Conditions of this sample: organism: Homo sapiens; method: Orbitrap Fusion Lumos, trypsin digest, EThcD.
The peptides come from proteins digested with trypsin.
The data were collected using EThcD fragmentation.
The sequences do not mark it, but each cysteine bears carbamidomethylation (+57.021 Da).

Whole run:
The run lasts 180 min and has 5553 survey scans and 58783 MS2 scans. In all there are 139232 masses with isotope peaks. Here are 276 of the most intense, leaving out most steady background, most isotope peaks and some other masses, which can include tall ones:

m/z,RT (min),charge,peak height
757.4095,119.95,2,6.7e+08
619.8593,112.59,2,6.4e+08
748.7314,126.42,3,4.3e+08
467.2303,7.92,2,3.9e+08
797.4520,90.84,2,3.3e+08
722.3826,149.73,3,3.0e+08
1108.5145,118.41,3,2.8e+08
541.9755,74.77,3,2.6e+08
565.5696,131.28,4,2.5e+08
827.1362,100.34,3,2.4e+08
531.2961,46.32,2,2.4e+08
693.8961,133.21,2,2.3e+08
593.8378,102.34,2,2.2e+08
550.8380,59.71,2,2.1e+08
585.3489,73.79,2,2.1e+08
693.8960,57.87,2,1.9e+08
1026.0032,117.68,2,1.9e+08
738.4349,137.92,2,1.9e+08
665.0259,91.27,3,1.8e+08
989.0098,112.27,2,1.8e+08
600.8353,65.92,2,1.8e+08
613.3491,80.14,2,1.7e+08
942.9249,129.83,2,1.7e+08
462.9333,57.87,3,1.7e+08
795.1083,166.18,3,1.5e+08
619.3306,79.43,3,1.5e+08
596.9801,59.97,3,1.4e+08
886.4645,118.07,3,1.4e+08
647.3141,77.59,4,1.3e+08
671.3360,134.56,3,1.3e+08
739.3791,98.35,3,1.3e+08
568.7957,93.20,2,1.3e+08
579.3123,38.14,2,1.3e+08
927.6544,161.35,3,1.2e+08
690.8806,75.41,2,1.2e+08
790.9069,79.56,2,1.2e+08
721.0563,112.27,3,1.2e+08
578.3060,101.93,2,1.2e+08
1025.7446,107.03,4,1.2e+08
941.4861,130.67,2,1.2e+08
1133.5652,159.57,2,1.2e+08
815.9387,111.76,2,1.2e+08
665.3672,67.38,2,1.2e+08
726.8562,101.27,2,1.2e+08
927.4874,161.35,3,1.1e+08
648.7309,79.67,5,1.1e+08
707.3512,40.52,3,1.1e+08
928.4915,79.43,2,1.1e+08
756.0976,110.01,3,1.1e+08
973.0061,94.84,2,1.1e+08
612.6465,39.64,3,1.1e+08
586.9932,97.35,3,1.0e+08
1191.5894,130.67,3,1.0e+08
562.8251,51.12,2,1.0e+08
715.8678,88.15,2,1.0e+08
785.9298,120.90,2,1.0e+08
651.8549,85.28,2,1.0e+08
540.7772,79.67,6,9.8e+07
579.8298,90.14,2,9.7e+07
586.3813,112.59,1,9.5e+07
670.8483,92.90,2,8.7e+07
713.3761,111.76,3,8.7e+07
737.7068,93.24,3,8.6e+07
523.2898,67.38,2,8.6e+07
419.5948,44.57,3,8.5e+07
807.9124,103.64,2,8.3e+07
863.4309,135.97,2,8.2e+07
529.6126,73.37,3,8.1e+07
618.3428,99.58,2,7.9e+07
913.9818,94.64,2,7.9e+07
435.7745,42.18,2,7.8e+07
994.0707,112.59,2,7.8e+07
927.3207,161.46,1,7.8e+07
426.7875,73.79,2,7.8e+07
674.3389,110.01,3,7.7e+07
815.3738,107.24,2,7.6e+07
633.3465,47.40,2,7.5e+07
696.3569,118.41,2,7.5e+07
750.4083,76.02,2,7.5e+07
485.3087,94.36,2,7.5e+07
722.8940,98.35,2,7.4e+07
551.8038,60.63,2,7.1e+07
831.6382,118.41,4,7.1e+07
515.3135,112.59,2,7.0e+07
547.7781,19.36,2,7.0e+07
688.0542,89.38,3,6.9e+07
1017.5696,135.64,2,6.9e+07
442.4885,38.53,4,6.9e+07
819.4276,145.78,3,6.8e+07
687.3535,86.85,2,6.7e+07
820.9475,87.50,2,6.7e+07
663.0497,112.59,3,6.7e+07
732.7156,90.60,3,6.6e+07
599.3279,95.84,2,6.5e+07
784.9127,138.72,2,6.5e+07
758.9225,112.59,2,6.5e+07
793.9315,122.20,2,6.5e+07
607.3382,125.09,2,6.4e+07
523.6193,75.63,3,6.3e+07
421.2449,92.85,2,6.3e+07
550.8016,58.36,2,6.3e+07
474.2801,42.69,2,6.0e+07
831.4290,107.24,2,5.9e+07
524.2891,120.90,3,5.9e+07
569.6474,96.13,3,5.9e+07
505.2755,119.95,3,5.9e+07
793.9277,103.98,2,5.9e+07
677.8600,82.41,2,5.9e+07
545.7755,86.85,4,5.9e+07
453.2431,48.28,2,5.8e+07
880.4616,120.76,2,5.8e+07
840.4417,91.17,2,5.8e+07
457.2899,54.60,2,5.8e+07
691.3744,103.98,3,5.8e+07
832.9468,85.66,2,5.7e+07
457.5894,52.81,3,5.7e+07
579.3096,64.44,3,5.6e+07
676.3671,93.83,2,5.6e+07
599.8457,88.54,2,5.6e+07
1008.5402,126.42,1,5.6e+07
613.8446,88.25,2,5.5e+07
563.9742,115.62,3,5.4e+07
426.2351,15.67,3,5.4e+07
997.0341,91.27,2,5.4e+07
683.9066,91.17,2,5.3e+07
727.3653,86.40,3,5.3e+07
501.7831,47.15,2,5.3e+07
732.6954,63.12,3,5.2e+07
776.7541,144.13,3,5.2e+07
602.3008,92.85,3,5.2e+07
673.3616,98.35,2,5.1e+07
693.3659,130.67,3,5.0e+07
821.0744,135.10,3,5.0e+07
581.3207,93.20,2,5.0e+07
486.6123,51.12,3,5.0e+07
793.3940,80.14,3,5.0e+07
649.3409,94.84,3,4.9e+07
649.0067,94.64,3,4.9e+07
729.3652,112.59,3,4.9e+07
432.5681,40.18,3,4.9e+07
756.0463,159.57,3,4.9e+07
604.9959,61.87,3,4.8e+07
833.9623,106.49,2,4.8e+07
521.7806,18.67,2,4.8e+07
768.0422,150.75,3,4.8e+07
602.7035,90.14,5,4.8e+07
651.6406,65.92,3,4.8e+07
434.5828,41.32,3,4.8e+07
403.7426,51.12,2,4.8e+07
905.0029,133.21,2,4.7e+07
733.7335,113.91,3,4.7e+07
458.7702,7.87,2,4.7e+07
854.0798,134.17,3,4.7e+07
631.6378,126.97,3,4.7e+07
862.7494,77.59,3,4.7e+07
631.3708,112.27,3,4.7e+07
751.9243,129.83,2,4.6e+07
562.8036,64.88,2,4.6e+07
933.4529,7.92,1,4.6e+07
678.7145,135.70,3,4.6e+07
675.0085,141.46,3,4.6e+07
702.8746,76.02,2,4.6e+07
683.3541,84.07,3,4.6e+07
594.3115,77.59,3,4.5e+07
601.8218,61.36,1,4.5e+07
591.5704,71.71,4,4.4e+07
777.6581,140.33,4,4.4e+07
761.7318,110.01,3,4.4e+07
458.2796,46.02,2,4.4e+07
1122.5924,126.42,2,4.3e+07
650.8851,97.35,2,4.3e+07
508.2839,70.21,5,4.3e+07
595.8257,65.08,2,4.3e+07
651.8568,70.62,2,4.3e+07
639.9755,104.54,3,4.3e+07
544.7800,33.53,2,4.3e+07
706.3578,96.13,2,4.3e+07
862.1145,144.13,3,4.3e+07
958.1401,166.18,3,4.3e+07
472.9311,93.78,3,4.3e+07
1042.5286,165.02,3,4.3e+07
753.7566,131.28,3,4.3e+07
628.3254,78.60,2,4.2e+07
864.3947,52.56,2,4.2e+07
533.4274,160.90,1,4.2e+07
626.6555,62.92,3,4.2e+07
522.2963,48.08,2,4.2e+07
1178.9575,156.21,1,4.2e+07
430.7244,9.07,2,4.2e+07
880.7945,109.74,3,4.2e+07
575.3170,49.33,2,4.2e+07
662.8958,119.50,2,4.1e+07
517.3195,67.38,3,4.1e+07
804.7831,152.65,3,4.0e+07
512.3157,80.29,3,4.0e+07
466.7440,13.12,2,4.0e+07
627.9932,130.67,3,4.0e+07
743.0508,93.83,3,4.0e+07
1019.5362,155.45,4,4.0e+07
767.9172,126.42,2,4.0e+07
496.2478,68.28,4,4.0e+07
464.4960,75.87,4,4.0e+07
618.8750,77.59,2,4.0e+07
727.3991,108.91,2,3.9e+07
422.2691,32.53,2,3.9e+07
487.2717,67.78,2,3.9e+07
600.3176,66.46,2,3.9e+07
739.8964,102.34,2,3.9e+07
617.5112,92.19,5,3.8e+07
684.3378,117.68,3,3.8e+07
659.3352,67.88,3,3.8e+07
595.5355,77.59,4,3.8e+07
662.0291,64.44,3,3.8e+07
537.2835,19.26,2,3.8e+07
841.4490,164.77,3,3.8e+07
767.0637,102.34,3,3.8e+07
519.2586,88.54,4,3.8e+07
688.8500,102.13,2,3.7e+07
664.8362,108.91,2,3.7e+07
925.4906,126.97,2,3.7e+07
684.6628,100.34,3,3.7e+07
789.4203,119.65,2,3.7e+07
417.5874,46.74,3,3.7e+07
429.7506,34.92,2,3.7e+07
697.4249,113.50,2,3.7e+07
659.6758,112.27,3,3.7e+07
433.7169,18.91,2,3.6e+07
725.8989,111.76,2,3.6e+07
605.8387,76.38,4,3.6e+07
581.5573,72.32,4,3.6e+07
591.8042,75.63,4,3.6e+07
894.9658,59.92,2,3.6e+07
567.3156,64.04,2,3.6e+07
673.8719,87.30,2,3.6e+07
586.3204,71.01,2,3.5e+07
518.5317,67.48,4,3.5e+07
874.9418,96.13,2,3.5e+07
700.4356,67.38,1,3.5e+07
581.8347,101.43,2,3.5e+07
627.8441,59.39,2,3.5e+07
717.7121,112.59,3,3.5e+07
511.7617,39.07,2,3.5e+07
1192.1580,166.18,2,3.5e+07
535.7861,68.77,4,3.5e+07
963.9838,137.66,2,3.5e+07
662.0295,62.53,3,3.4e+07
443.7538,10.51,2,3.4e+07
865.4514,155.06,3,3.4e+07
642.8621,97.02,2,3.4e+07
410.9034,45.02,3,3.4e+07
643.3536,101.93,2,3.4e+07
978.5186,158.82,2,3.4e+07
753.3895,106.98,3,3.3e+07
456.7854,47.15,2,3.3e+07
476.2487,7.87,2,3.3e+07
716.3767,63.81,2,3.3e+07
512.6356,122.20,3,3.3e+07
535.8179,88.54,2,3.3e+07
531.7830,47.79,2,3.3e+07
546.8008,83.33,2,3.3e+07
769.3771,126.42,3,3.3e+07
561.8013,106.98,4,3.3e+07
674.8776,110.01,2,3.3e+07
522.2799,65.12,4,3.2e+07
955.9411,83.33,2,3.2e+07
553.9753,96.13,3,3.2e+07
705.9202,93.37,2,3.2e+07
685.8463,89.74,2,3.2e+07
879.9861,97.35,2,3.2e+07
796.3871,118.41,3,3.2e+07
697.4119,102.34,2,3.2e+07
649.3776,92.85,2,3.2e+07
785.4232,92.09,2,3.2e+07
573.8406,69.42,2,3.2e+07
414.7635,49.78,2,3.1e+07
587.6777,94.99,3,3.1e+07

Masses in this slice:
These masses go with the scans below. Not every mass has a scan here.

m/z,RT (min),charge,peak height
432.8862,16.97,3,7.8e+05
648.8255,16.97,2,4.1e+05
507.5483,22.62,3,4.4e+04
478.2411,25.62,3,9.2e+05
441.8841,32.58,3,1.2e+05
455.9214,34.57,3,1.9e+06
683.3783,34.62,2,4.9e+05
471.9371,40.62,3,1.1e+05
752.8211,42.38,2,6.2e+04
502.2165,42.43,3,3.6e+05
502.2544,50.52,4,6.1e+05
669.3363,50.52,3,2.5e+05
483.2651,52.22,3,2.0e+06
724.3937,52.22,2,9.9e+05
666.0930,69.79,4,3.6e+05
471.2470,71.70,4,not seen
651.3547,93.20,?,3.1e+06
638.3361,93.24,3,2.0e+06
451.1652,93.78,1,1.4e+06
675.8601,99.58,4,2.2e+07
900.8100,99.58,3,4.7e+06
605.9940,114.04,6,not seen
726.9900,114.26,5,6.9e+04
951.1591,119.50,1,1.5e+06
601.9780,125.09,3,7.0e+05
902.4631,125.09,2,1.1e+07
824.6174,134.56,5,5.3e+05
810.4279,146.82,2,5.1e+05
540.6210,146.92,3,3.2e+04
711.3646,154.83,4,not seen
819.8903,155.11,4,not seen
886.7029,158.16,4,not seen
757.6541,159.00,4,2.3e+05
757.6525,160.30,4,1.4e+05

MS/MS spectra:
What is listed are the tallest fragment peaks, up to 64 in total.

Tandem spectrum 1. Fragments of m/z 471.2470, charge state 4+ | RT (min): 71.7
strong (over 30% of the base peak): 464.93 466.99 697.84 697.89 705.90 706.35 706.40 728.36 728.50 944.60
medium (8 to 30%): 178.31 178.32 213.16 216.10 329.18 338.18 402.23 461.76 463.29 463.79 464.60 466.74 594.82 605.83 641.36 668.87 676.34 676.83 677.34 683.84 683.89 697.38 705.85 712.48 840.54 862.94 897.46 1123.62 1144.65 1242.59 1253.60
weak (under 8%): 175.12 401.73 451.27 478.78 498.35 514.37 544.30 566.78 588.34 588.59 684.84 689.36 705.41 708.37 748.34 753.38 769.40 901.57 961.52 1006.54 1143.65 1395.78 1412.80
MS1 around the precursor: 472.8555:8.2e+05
Labelled peaks: parent-17^4 (466.99); parent-18^4 (466.74); c16^2 (862.94); b12^2 (677.34); y11^2 (594.82); c11 (1242.59); y10^2 (544.30); y9^2 (478.78); z14^2 (753.38); y1 (175.12)
Possible identities:
1. RFGDFATMVEAKPVTGR (0.90)

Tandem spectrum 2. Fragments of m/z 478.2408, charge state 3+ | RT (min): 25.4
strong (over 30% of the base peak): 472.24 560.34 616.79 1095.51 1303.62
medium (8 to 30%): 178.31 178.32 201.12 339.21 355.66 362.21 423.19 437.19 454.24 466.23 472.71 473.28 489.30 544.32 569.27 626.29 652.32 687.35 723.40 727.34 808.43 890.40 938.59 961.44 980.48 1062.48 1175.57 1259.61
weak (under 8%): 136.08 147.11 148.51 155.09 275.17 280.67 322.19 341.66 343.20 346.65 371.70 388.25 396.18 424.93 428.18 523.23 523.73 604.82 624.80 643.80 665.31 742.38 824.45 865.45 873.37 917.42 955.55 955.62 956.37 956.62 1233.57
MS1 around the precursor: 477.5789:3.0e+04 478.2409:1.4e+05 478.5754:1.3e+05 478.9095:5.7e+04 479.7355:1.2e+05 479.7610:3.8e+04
Labelled peaks: parent-18^3 (472.24); z10 (1095.51); c12 (1303.62); z11^2 (616.79); y5 (560.34); c3 (339.21); y6^2 (362.21); c4 (454.24); y4 (489.30); c8 (890.40); c12^2 (652.32); z9 (980.48); c9 (961.44); b9^2 (472.71); y6 (723.40); z5 (544.32); b8^2 (437.19); c7 (727.34); c6 (626.29); c11 (1175.57); z7 (808.43); c5 (569.27); b7^2 (355.66); c10 (1062.48); z4 (473.28); y5^2 (280.67); imm(Y) (136.08); b12^2 (643.80); b7-18^2 (346.65); b8-18^2 (428.18); b8 (873.37); y1 (147.11); y3 (388.25); z11+1 (1233.57); b10^2 M+1 (523.73); y7 (824.45); z8 (865.45); TIQ internal (343.20); b10^2 (523.23); b3 (322.19); y11^2 (624.80); y2 (275.17)
Possible identities:
1. ALHDDGTYATIQK (0.50)
2. ALHDDGTYATLQK (0.50)
I/L variants: identical fragment masses.

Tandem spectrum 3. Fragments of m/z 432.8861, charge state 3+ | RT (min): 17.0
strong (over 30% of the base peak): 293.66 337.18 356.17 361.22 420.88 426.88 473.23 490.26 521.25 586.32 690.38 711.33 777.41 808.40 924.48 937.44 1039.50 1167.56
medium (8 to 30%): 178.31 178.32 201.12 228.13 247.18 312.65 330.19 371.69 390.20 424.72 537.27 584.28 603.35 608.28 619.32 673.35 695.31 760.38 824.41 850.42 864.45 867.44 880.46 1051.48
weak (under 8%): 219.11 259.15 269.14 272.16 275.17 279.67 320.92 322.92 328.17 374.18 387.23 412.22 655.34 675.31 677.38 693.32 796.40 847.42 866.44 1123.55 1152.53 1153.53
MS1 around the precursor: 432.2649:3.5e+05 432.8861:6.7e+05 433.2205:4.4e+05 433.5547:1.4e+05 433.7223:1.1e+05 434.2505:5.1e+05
Labelled peaks: y6 (711.33); b4 (473.23); c10 (1167.56); parent-18^3 (426.88); c4 (490.26); z7 (808.40); c8 (924.48); c3 (361.22); b6^2 (337.18); c7 (777.41); c9 (1039.50); b5^2 (293.66); z4 (521.25); z8 (937.44); c6 (690.38); y6^2 (356.17); b5 (586.32); z9 (1051.48); z5 (608.28); LS internal (201.12); y5^2 (312.65); y4 (537.27); c5 (603.35); z6 (695.31); y3 (390.20); c2 (247.18); c10^2 (584.28); b7-18^2 (371.69); b6 (673.35); y7 (824.41); b7 (760.38); y2 (275.17); z3 (374.18); b6-18^2 (328.17); b6-18 (655.34); y4^2 (269.14); z10+1 (1153.53); z10 (1152.53); y6-18 (693.32); z2 (259.15)
Possible identities:
1. KTNELSSFDQK (0.99)

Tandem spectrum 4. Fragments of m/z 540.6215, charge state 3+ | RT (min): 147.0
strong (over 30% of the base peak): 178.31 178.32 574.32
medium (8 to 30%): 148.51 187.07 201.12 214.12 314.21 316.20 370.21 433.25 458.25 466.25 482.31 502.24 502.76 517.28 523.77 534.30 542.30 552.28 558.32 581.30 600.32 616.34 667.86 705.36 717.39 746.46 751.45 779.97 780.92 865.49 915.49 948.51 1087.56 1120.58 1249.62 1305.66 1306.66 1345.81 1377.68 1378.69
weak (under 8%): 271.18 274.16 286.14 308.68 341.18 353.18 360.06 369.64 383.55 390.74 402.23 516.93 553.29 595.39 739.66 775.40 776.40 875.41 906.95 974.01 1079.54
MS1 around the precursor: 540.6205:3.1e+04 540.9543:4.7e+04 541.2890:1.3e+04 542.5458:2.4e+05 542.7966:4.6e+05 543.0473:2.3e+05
Labelled peaks: y5 (574.32); c13 (1249.62); c14 M+1 (1378.69); z12+1 (1306.66); c14 (1377.68); c4 (316.20); c12 (1120.58); b10 (915.49); z12 (1305.66); c6 (534.30); b6 (517.28); y9^2 (502.76); c8 (746.46); b7 (616.34); y6 (705.36); z10 (1087.56); b5 (370.21); y6^2 (353.18); y7 (776.40); z8 (875.41)
Possible identities:
1. AGGIAFVLDAMGEQLK (0.99)

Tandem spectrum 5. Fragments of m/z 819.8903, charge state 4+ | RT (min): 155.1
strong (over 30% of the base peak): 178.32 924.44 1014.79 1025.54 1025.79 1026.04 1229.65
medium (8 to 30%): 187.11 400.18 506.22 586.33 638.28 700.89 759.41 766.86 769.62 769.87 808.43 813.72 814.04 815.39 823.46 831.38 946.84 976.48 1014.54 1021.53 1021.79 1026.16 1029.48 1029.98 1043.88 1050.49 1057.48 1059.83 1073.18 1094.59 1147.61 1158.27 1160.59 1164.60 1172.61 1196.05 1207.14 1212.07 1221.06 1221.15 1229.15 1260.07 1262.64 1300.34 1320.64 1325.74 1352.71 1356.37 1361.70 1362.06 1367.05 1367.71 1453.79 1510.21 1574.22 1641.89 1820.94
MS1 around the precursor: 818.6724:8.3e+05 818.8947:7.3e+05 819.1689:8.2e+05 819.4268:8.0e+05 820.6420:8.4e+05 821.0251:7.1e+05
Labelled peaks: y22^3 (924.44); z21^2 (1320.64); c21^2 (1260.07); parent-18^4 (815.39); c18^2 (1057.48); c6 (638.28); b5 (506.22); z6 (759.41); c26^2 (1574.22); z9 (1164.60); b8 (831.38); y24^3 (976.48)
Possible identities:
1. SDFGVDLPVQQWLDEDDHLYEETLREK (0.90)

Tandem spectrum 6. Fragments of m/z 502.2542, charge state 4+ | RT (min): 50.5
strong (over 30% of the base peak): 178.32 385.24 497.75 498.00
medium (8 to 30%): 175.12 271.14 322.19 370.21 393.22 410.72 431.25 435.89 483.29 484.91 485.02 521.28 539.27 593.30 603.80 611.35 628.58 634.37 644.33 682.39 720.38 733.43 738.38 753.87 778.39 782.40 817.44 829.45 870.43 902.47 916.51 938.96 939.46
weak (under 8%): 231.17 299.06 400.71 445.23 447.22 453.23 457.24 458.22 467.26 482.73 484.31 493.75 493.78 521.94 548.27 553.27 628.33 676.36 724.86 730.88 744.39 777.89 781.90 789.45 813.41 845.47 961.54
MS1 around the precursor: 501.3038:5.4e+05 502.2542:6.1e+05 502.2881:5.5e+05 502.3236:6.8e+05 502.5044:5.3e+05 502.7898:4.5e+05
Labelled peaks: parent-17^4 (498.00); parent-18^4 (497.75); y11^2 (603.80); c17^2 (870.43); c18^2 M+1 (939.46); y10^2 (539.27); c18^2 (938.96); c15^2 M+1 (778.39); y17^3 (593.30); y12-18^2 (644.33); c8 (817.44); c14^2 (720.38); b8-18 (782.40); y12^3 (435.89); y14^2 (738.38); c16^2 (813.41); z4 (453.23); c15^2 (777.89); c5 (548.27); y15^2 (781.90); y17^4 (445.23); y9^2 (482.73); y8^2 (447.22)
Possible identities:
1. EVSQSGLVEIAAHTDANHK (0.99)
Probable second peptide in the scan: AAQVLQAFR, charge 2, m/z 502.29; its peaks: y1 (175.12); b3 (271.14); y2 (322.19); b4 (370.21); y3 (393.22); b5 (483.29); y4 (521.28); b6 (611.35); y5 (634.37); b7 (682.39); y6 (733.43); b8 (829.45)

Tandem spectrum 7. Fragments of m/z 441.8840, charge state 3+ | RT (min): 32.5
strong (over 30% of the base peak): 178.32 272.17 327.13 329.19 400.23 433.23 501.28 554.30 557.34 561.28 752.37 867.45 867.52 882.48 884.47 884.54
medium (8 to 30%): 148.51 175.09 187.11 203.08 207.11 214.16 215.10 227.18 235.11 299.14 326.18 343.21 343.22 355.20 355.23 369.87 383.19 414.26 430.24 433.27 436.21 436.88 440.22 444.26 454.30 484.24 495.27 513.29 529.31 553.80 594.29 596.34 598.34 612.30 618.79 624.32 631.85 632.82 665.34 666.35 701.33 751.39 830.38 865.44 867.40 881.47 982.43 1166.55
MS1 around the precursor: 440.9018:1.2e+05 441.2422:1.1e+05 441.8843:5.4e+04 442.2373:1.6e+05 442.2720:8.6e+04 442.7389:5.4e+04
Labelled peaks: y9^2 (561.28); c5 (624.32); c10 (1166.55); z7 (830.38); c7 (867.40); z6 (701.33); a2 (175.09); c4 (495.27); b2 (203.08); c8 (982.43); z3 (343.22); z10^2 (618.79)
Possible identities:
1. AMFKEDQDAIR (0.95)

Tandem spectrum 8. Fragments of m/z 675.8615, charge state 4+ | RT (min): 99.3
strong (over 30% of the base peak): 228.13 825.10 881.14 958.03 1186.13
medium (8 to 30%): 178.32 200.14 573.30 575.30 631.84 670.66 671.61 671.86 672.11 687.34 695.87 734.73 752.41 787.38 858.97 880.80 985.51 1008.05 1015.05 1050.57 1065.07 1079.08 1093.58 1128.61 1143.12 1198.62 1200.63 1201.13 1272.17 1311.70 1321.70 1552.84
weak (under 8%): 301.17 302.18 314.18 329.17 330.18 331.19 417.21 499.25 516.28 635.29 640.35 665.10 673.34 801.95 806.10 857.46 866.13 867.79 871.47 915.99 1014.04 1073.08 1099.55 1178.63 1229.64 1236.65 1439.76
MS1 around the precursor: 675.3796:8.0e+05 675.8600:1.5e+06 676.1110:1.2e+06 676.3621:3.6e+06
Labelled peaks: y24^3 (825.10); b2 (228.13); c18^2 (958.03); c23^2 (1186.13); z23^2 M+1 (1201.13); z11^2 (575.30); a2 (200.14); z20^2 (1065.07); z8 (787.38); z23^2 (1200.63); c6 (573.30); z14^2 (752.41); z16^2 (858.97); c25^2 (1272.17); c15 (1552.84); z13^2 (695.87); parent-17^4 M+2 (672.11); z19^2 (1008.05); c19^2 (1015.05); c22^2 (1128.61); c12 (1198.62); c10 (985.51); z12^2 (631.84); c13 (1311.70); c21^2 (1079.08); y21^3 (734.73); parent-17^4 (671.61); parent-17^4 M+1 (671.86); z21^2 (1093.58); z22^2 (1143.12); c20^2 (1050.57); c7 (687.34); c14 (1439.76); c9 (871.47); b5 (499.25); z17^2 (915.99); c24^2 (1236.65); y20^2 (1073.08); c3-1 (301.17); z25^3 (857.46); z15^2 (801.95); y3-17 (330.18); z3 (331.19); c11 (1099.55); c3 (302.18); z7 (673.34); y23^3 (806.10); c4 (417.21); c5 (516.28)
Possible identities:
1. NIGDVGNLANNVLQLKPHNAGVDTAR (0.99)

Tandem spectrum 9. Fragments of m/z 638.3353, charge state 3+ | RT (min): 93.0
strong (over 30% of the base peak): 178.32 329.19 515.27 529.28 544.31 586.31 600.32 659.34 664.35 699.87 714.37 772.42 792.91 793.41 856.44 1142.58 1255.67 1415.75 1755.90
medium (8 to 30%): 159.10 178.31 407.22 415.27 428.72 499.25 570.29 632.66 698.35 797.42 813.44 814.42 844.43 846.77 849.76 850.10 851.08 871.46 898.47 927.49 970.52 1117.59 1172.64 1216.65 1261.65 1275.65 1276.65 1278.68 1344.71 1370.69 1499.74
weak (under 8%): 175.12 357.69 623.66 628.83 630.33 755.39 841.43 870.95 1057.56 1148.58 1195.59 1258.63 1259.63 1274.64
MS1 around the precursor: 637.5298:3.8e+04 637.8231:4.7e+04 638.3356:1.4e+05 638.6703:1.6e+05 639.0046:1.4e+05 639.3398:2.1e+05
Labelled peaks: b13^2 (699.87); y4 (515.27); b14^2 M+1 (793.41); c7 (772.42); y9^2 (529.28); b14^2 (792.91); c5 (544.31); z10 (1142.58); y3 (329.19); b11^2 (600.32); b12^2 (664.35); b8 (856.44); y6 (714.37); c6 (659.34); z11 (1255.67); y5 (586.31); c16 (1755.90); c13 (1415.75); z16^2 (898.47); z12 (1370.69); c4 (415.27); z14^2 (814.42); z13 (1499.74); c11 (1216.65); z4 (499.25); c12 (1344.71); c10 (1117.59); z6 (698.35); z5 (570.29); c9 (970.52); parent-17^3 (632.66); z7 (797.42); z1 (159.10); y15^2 M+1 (871.46); y7^2 (407.22); y7 (813.44); b8^2 (428.72); y9 (1057.56); b7 (755.39); y15^2 (870.95); b15^2 (841.43); y1 (175.12); y6^2 (357.69)
Possible identities:
1. TAPKEDLTPFVQAWPGR (0.99)

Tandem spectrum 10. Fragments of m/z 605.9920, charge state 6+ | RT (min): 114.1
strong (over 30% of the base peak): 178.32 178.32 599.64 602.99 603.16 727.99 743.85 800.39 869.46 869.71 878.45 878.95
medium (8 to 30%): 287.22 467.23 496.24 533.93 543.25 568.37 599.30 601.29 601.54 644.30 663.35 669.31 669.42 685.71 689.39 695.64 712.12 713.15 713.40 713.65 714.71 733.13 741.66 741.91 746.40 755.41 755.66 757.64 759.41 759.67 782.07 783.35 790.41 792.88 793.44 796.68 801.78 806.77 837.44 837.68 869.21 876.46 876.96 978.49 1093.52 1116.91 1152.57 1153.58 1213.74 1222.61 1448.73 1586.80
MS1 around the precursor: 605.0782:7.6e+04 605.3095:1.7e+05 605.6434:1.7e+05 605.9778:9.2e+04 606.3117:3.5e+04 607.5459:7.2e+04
Labelled peaks: parent-18^6 (602.99); parent-17^6 (603.16); z5 (669.31); y3 (467.23); c2 (287.22); c13^2 (746.40); z6 (783.35)
Possible identities:
1. LRVPYGTLLCVSDKPLHSEIKLPGSANAFYER (0.60)

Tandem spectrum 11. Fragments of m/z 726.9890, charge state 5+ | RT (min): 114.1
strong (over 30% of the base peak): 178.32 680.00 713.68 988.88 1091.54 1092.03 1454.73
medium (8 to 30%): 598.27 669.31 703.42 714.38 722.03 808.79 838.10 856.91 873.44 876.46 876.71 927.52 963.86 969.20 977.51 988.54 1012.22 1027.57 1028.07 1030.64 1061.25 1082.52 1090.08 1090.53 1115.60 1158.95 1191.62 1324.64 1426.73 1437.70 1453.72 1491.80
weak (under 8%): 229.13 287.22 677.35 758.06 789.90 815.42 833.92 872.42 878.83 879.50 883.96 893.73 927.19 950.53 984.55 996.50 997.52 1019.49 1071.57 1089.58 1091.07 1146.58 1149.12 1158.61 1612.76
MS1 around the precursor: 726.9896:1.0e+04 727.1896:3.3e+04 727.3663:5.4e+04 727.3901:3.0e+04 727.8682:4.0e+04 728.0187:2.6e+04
Labelled peaks: c27^3 M+1 (988.88); c31^3 M+1 (1158.95); c9 (1030.64); c27^3 (988.54); c18^2 M+1 (1028.07); z19^3 (714.38); c28^3 (1012.22); z5 (669.31); y23^3 (873.44); c18^2 (1027.57); c13 (1491.80); c29^3 (1061.25); c6 (703.42); z4 (598.27); c30^3 (1115.60); c21^3 (808.79); c23^3 (878.83); z14^2 (789.90); c31^3 (1158.61); c26^3 (950.53); c2 (287.22); y20^3 (758.06)
Possible identities:
1. LRVPYGTLLCVSDKPLHSEIKLPGSANAFYER (0.90)

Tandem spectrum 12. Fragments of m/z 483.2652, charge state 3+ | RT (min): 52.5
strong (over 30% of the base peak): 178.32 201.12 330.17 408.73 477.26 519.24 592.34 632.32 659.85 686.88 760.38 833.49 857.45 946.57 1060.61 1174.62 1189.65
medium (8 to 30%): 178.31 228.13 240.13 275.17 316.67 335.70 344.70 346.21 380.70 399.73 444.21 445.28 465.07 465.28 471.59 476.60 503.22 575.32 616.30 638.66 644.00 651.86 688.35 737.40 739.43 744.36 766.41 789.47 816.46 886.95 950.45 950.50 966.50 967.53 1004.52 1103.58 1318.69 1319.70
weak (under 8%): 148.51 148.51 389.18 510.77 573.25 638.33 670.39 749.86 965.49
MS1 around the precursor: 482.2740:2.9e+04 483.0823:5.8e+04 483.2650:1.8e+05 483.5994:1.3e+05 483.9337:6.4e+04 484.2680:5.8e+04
Labelled peaks: parent-18^3 (477.26); y5 (632.32); c11^2 (659.85); c8 (946.57); c9 (1060.61); b7^2 (408.73); c7 (833.49); z7 (857.45); c10 (1189.65); y6 (760.38); c5 (592.34); y4 (519.24); z10 (1174.62); z9 (1103.58); z5 (616.30); z11^2 (651.86); z8 (1004.52); z4 (503.22); c4 (445.28); z6 (744.36); b6^2 (344.70); c3 (346.21); c11 M+1 (1319.70); b6-18^2 (335.70); c11 (1318.69); c2 (275.17); b8^2 (465.28); y6^2 (380.70); b7-18^2 (399.73); b7 (816.46); y5^2 (316.67); b5 (575.32); LN internal (228.13); b2-18 (240.13); b6-18 (670.39); y8^2 (510.77); z3 (389.18)
Possible identities:
1. EKAVFLQLNEEK (0.99)

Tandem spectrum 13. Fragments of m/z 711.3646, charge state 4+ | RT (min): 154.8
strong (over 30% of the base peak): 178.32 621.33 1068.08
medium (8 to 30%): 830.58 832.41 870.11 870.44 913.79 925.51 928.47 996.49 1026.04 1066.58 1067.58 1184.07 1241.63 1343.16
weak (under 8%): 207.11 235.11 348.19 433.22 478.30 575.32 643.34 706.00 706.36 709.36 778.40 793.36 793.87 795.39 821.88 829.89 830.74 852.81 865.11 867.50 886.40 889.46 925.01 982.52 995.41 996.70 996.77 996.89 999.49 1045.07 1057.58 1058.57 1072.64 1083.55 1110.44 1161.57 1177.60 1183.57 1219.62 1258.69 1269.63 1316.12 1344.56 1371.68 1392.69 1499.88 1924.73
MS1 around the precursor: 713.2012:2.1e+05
Labelled peaks: y24^3 M+1 (870.44); y24^3 (870.11); c25^2 (1343.16); z22^2 M+1 (1184.07); c17^2 M+1 (925.51); y23^3 (832.41); z25^3 (913.79); c19^2 (1026.04); c12 (1258.69); b2 (235.11); c20^2 (1083.55); b3 (348.19); z15^2 (821.88); c18^2 (982.52); c4 (478.30); c24^2 (1269.63); c17^2 (925.01); z16^2 (886.40); z22^2 (1183.57); a2 (207.11); c10 (1072.64); c16^2 (867.50); y15^2 (829.89); z7 (793.36); z12 (1344.56); z18^2 (999.49); z9 (995.41); z10 (1110.44); c14 (1499.88)
Possible identities:
1. SFLIDPVGLIEGLKHPDDSDSVEGFR (0.99)

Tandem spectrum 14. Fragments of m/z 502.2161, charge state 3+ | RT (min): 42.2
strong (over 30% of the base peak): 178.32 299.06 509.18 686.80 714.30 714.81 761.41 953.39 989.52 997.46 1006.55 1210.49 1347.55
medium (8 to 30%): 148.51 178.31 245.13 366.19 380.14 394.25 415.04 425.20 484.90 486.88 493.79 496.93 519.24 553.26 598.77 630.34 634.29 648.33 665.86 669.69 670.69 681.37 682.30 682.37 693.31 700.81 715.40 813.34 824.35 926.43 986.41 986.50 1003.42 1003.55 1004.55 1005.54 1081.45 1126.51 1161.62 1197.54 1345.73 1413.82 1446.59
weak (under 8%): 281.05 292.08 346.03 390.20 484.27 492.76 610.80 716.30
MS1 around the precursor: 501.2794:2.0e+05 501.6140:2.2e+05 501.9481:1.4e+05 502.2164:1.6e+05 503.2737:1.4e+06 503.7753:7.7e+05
Labelled peaks: z8 (997.46); c4 (509.18); c8 (953.39); c10 (1210.49); c11 (1347.55); c9 (1081.45); z4 (553.26); c6 (693.31); z5 (682.30); z9 (1126.51); z6 (813.34); c7 (824.35); c3 (380.14); z3 (425.20); z7 (926.43); z10 (1197.54); y10-17^2 (598.77); b2 (292.08)
Possible identities:
1. MCAEALMEQEHR (0.99)

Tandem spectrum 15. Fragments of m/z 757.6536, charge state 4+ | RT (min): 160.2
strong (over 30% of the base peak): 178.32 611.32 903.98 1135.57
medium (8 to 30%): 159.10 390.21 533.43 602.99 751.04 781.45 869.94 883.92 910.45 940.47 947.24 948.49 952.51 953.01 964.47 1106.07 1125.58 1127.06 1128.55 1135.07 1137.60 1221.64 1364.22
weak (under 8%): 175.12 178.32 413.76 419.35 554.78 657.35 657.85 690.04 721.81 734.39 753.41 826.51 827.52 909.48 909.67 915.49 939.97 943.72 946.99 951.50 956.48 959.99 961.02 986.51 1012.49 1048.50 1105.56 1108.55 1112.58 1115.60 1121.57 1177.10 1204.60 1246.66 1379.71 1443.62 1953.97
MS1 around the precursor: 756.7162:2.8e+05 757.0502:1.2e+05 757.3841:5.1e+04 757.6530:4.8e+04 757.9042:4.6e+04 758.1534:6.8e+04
Labelled peaks: y16^2 (903.98); b11^2 (611.32); y16^3 (602.99); c10 (1125.58); z17^2 M+1 (953.01); b11 (1221.64); z17^2 (952.51); z1 (159.10); b10 (1108.55); z24^3 (909.48); c21^2 (1177.10); c20^2 (1112.58); b10^2 (554.78); y1 (175.12); z22^2 (1246.66)
Possible identities:
1. GLDHPWALAFLPDQQGFLVTELPGHLR (0.90)

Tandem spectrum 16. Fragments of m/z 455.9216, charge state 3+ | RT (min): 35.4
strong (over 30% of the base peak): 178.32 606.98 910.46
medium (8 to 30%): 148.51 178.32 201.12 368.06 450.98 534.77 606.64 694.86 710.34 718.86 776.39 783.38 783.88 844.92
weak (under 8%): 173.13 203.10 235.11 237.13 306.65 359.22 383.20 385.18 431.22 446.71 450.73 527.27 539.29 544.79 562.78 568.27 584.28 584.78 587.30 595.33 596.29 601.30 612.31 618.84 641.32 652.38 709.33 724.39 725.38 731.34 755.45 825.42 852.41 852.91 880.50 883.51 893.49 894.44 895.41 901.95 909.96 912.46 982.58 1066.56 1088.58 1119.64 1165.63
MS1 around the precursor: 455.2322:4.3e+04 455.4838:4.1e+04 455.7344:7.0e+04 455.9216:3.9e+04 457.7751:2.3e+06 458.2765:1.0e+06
Labelled peaks: y2-17 (201.12); z11 (1119.64); c5 (612.31); z10 (982.58); c8 (825.42); c10 (1066.56); z9 (883.51); c3 (385.18); c12^2 (618.84); z8 (755.45); a2 (203.10); c11 (1165.63)
Possible identities:
1. TEHVQVGGLQVAK (0.90)

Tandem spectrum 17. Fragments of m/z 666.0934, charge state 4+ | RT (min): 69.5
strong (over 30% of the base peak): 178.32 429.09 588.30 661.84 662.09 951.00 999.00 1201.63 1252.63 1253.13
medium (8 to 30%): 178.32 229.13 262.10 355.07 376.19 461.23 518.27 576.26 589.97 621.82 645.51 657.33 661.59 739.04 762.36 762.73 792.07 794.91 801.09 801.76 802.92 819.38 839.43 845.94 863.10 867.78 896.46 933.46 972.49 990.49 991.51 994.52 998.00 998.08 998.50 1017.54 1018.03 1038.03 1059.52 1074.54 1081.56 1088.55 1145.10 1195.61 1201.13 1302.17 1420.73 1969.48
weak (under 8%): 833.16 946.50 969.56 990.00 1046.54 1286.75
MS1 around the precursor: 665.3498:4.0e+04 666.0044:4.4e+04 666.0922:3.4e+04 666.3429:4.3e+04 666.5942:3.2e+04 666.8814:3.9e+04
Labelled peaks: c24^2 M+1 (1253.13); parent-17^4 (661.84); z23^2 M+1 (1201.63); parent-17^4 M+1 (662.09); c24^2 (1252.63); z18^2 (951.00); c5 (588.30); parent-18^4 (661.59); z20^2 (1038.03); c12^2 (621.82); b22^3 (762.73); z23^2 (1201.13); c7 (762.36); z13 (1420.73); z21^2 (1088.55); b21^3 (739.04); y15^2 (802.92); c16^2 (845.94); z19^2 (994.52); c17^2 (896.46); c2 (262.10); y5 (518.27); z9 (972.49); y3 (376.19); c23^2 (1195.61); z24^3 (839.43); z23^3 (801.09); z10 (1059.52); z15^2 (794.91); c10 (1074.54); y22^2 (1145.10)
Possible identities:
1. EDKPTSSKPSAPFITSTLQQAASNR (0.99)

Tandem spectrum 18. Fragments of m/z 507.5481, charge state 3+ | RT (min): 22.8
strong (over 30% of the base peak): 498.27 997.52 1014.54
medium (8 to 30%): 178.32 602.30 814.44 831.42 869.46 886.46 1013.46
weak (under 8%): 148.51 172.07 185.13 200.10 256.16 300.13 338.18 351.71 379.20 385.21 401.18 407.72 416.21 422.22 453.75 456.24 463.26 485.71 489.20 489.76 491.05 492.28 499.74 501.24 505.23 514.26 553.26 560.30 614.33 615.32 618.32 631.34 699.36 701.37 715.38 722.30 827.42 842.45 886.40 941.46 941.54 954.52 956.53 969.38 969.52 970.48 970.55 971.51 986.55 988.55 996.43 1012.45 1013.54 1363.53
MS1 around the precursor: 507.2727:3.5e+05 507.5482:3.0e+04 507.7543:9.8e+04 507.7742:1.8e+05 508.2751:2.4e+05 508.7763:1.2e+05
Relative to scan 14, the neutral mass is about 16.00 Da heavier. The peaks in common include that scan's z4. Moved by the same mass: that scan's c8 to 969.38, c11 to 1363.53, z8 to 1013.46.
Labelled peaks: z8 (1013.46); c8 (969.38); c11 (1363.53); z4 (553.26); y8-17 (1012.45)
Possible identities:
1. MCAEALM(+15.99)EQEHR (0.80)
Probable second peptide in the scan: GNQTLYYR, charge 2, m/z 507.75; its peaks: b2 (172.07); b3 (300.13); y2 (338.18); b4 (401.18); y3 (501.24); b5 (514.26); y4 (614.33); y5 (715.38)

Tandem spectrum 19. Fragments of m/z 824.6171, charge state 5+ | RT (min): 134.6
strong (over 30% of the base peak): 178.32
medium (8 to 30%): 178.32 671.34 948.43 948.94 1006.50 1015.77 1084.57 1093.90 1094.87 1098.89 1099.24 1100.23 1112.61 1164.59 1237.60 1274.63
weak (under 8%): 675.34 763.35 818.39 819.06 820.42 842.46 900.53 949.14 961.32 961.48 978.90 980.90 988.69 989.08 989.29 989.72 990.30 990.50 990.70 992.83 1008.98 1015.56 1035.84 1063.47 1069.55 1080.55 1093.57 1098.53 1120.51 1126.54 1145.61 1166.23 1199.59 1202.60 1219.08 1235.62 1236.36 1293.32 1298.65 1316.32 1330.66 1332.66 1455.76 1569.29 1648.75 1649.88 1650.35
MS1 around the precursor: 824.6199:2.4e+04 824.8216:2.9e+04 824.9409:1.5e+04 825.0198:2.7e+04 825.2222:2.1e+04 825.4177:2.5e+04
Labelled peaks: -
Possible identities: no confident match

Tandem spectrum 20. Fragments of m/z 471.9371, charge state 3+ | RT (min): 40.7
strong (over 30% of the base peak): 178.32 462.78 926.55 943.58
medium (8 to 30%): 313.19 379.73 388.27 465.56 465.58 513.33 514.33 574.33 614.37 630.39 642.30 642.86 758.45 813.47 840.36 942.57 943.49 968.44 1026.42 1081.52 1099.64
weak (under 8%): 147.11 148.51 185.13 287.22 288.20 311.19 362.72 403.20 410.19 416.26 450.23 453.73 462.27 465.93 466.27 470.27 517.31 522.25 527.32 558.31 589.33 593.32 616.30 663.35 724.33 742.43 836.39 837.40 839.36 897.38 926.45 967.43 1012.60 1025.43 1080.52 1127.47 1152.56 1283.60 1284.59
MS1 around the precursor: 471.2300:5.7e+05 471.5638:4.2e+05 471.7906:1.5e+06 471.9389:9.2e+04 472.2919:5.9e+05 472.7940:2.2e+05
Labelled peaks: c10 (1099.64); c13^2 (642.86); z5 (403.20); c2 (311.19); c9 (1012.60); b6^2 (362.72); parent-18^3 M+1 (466.27); y7 (589.33); parent-18^3 (465.93); y1 (147.11)
Possible identities:
1. RHFAVLTGLSGAGK (0.90)

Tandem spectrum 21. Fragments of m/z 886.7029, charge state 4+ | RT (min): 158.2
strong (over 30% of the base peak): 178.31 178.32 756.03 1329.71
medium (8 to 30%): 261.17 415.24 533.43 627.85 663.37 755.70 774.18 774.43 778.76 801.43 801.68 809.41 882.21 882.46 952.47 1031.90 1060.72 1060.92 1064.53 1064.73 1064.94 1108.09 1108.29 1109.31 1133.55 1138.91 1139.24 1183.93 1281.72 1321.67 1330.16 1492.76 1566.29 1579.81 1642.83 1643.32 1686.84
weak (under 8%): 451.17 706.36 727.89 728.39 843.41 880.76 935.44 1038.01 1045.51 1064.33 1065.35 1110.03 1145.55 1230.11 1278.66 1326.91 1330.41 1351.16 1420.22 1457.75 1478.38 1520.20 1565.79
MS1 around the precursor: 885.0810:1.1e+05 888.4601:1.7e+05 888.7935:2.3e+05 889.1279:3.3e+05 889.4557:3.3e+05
Labelled peaks: c34^3 M+1 (1139.24); z33^2 M+1 (1643.32); z31^2 M+1 (1566.29); parent-17^4 (882.46); c4 (415.24); b14^2 (663.37); parent-18^4 (882.21); y18^2 (952.47); b13^2 (627.85); c31^2 (1579.81); c22^2 (1108.09); z33^2 (1642.83); c34^3 (1138.91); c2 (261.17); z7 (706.36); c28^2 (1420.22); c25^2 (1278.66); y22^2 (1145.55); y21^2 (1110.03); b15^2 M+1 (728.39); z31^2 (1565.79); b15^2 (727.89); y20^2 (1045.51)
Possible identities:
1. RSGPFVAINAGALAESVVESELFGHEPGAFTGAQK (0.90)

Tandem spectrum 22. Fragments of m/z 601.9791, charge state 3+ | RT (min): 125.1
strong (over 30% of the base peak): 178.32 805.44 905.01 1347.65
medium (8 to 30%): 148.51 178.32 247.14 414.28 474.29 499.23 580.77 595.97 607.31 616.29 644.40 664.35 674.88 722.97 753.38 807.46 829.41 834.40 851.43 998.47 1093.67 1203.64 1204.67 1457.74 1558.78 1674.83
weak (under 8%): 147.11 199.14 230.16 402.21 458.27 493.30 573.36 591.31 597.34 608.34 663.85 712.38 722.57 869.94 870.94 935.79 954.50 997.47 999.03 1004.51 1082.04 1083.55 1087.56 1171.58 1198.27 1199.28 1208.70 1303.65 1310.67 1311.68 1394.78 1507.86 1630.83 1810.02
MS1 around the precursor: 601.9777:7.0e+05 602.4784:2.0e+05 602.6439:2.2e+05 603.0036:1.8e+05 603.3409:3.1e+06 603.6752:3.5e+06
Labelled peaks: c12 (1347.65); y7 (807.46); parent-18^3 (595.97); y6 (644.40); c15 (1674.83); y4 (474.29); c8 (851.43); z12 (1457.74); b9 M+1 (998.47); y10^2 (607.31); z13 (1558.78); b8 (834.40); c3 (247.14); y11^2 M+1 (664.35); b9 (997.47); z11+1 (1311.68); z9 (1083.55); b6 (591.31); c6 (608.34); y5 (573.36); z11 (1310.67); y1 (147.11); z4 (458.27); z8 (954.50); z2 (230.16); y11^2 (663.85)
Possible identities:
1. AGTTFLNEYYAVDLVK (0.99)

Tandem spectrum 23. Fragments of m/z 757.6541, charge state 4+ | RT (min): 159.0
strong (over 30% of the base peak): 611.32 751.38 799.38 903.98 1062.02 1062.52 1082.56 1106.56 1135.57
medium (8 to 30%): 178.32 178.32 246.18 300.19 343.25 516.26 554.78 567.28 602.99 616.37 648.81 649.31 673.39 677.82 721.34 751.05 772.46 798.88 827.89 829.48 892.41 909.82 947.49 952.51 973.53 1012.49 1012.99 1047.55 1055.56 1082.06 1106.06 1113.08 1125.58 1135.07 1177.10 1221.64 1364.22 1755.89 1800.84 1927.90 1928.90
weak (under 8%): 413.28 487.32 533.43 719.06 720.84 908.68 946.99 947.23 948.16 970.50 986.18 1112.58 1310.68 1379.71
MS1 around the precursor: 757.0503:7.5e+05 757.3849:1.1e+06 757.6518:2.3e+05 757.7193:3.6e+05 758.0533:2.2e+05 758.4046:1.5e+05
Same precursor as scan 15. Recurring here: that scan's b11, b11^2, c10, c20^2, c21^2, y16^2, y16^3 and z17^2.
Labelled peaks: y16^2 (903.98); b11^2 (611.32); z17^2 (952.51); y16^3 (602.99); c10 (1125.58); b11 (1221.64); c21^2 (1177.10); c20^2 M+1 (1113.08); b10^2 (554.78); c24^2 (1310.68); c20^2 (1112.58)
Possible identities:
1. GLDHPWALAFLPDQQGFLVTELPGHLR (0.60)

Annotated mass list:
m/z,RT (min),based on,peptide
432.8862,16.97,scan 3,KTNELSSFDQK
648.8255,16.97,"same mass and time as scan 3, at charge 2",KTNELSSFDQK
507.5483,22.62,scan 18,MCAEALM(+15.99)EQEHR (uncertain)
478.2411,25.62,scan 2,ALHDDGTYATIQK (I or L uncertain)
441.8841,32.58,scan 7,AMFKEDQDAIR
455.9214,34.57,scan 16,TEHVQVGGLQVAK
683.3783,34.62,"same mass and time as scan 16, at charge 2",TEHVQVGGLQVAK
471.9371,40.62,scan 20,RHFAVLTGLSGAGK
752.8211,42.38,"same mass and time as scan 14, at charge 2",MCAEALMEQEHR
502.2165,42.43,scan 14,MCAEALMEQEHR
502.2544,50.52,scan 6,EVSQSGLVEIAAHTDANHK
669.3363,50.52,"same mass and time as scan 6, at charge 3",EVSQSGLVEIAAHTDANHK
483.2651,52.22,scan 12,EKAVFLQLNEEK
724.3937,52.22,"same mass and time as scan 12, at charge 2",EKAVFLQLNEEK
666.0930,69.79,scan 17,EDKPTSSKPSAPFITSTLQQAASNR
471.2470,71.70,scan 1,RFGDFATMVEAKPVTGR
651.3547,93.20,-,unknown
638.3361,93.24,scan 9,TAPKEDLTPFVQAWPGR
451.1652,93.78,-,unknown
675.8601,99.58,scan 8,NIGDVGNLANNVLQLKPHNAGVDTAR
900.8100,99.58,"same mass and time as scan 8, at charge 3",NIGDVGNLANNVLQLKPHNAGVDTAR
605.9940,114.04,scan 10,LRVPYGTLLCVSDKPLHSEIKLPGSANAFYER (uncertain)
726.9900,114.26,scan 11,LRVPYGTLLCVSDKPLHSEIKLPGSANAFYER
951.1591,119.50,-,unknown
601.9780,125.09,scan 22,AGTTFLNEYYAVDLVK
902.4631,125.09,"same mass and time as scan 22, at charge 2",AGTTFLNEYYAVDLVK
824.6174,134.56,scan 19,unknown
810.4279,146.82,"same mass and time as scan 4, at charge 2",AGGIAFVLDAMGEQLK
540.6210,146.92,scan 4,AGGIAFVLDAMGEQLK
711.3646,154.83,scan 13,SFLIDPVGLIEGLKHPDDSDSVEGFR
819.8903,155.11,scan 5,SDFGVDLPVQQWLDEDDHLYEETLREK
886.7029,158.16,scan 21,RSGPFVAINAGALAESVVESELFGHEPGAFTGAQK
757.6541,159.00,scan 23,GLDHPWALAFLPDQQGFLVTELPGHLR (uncertain)
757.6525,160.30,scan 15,GLDHPWALAFLPDQQGFLVTELPGHLR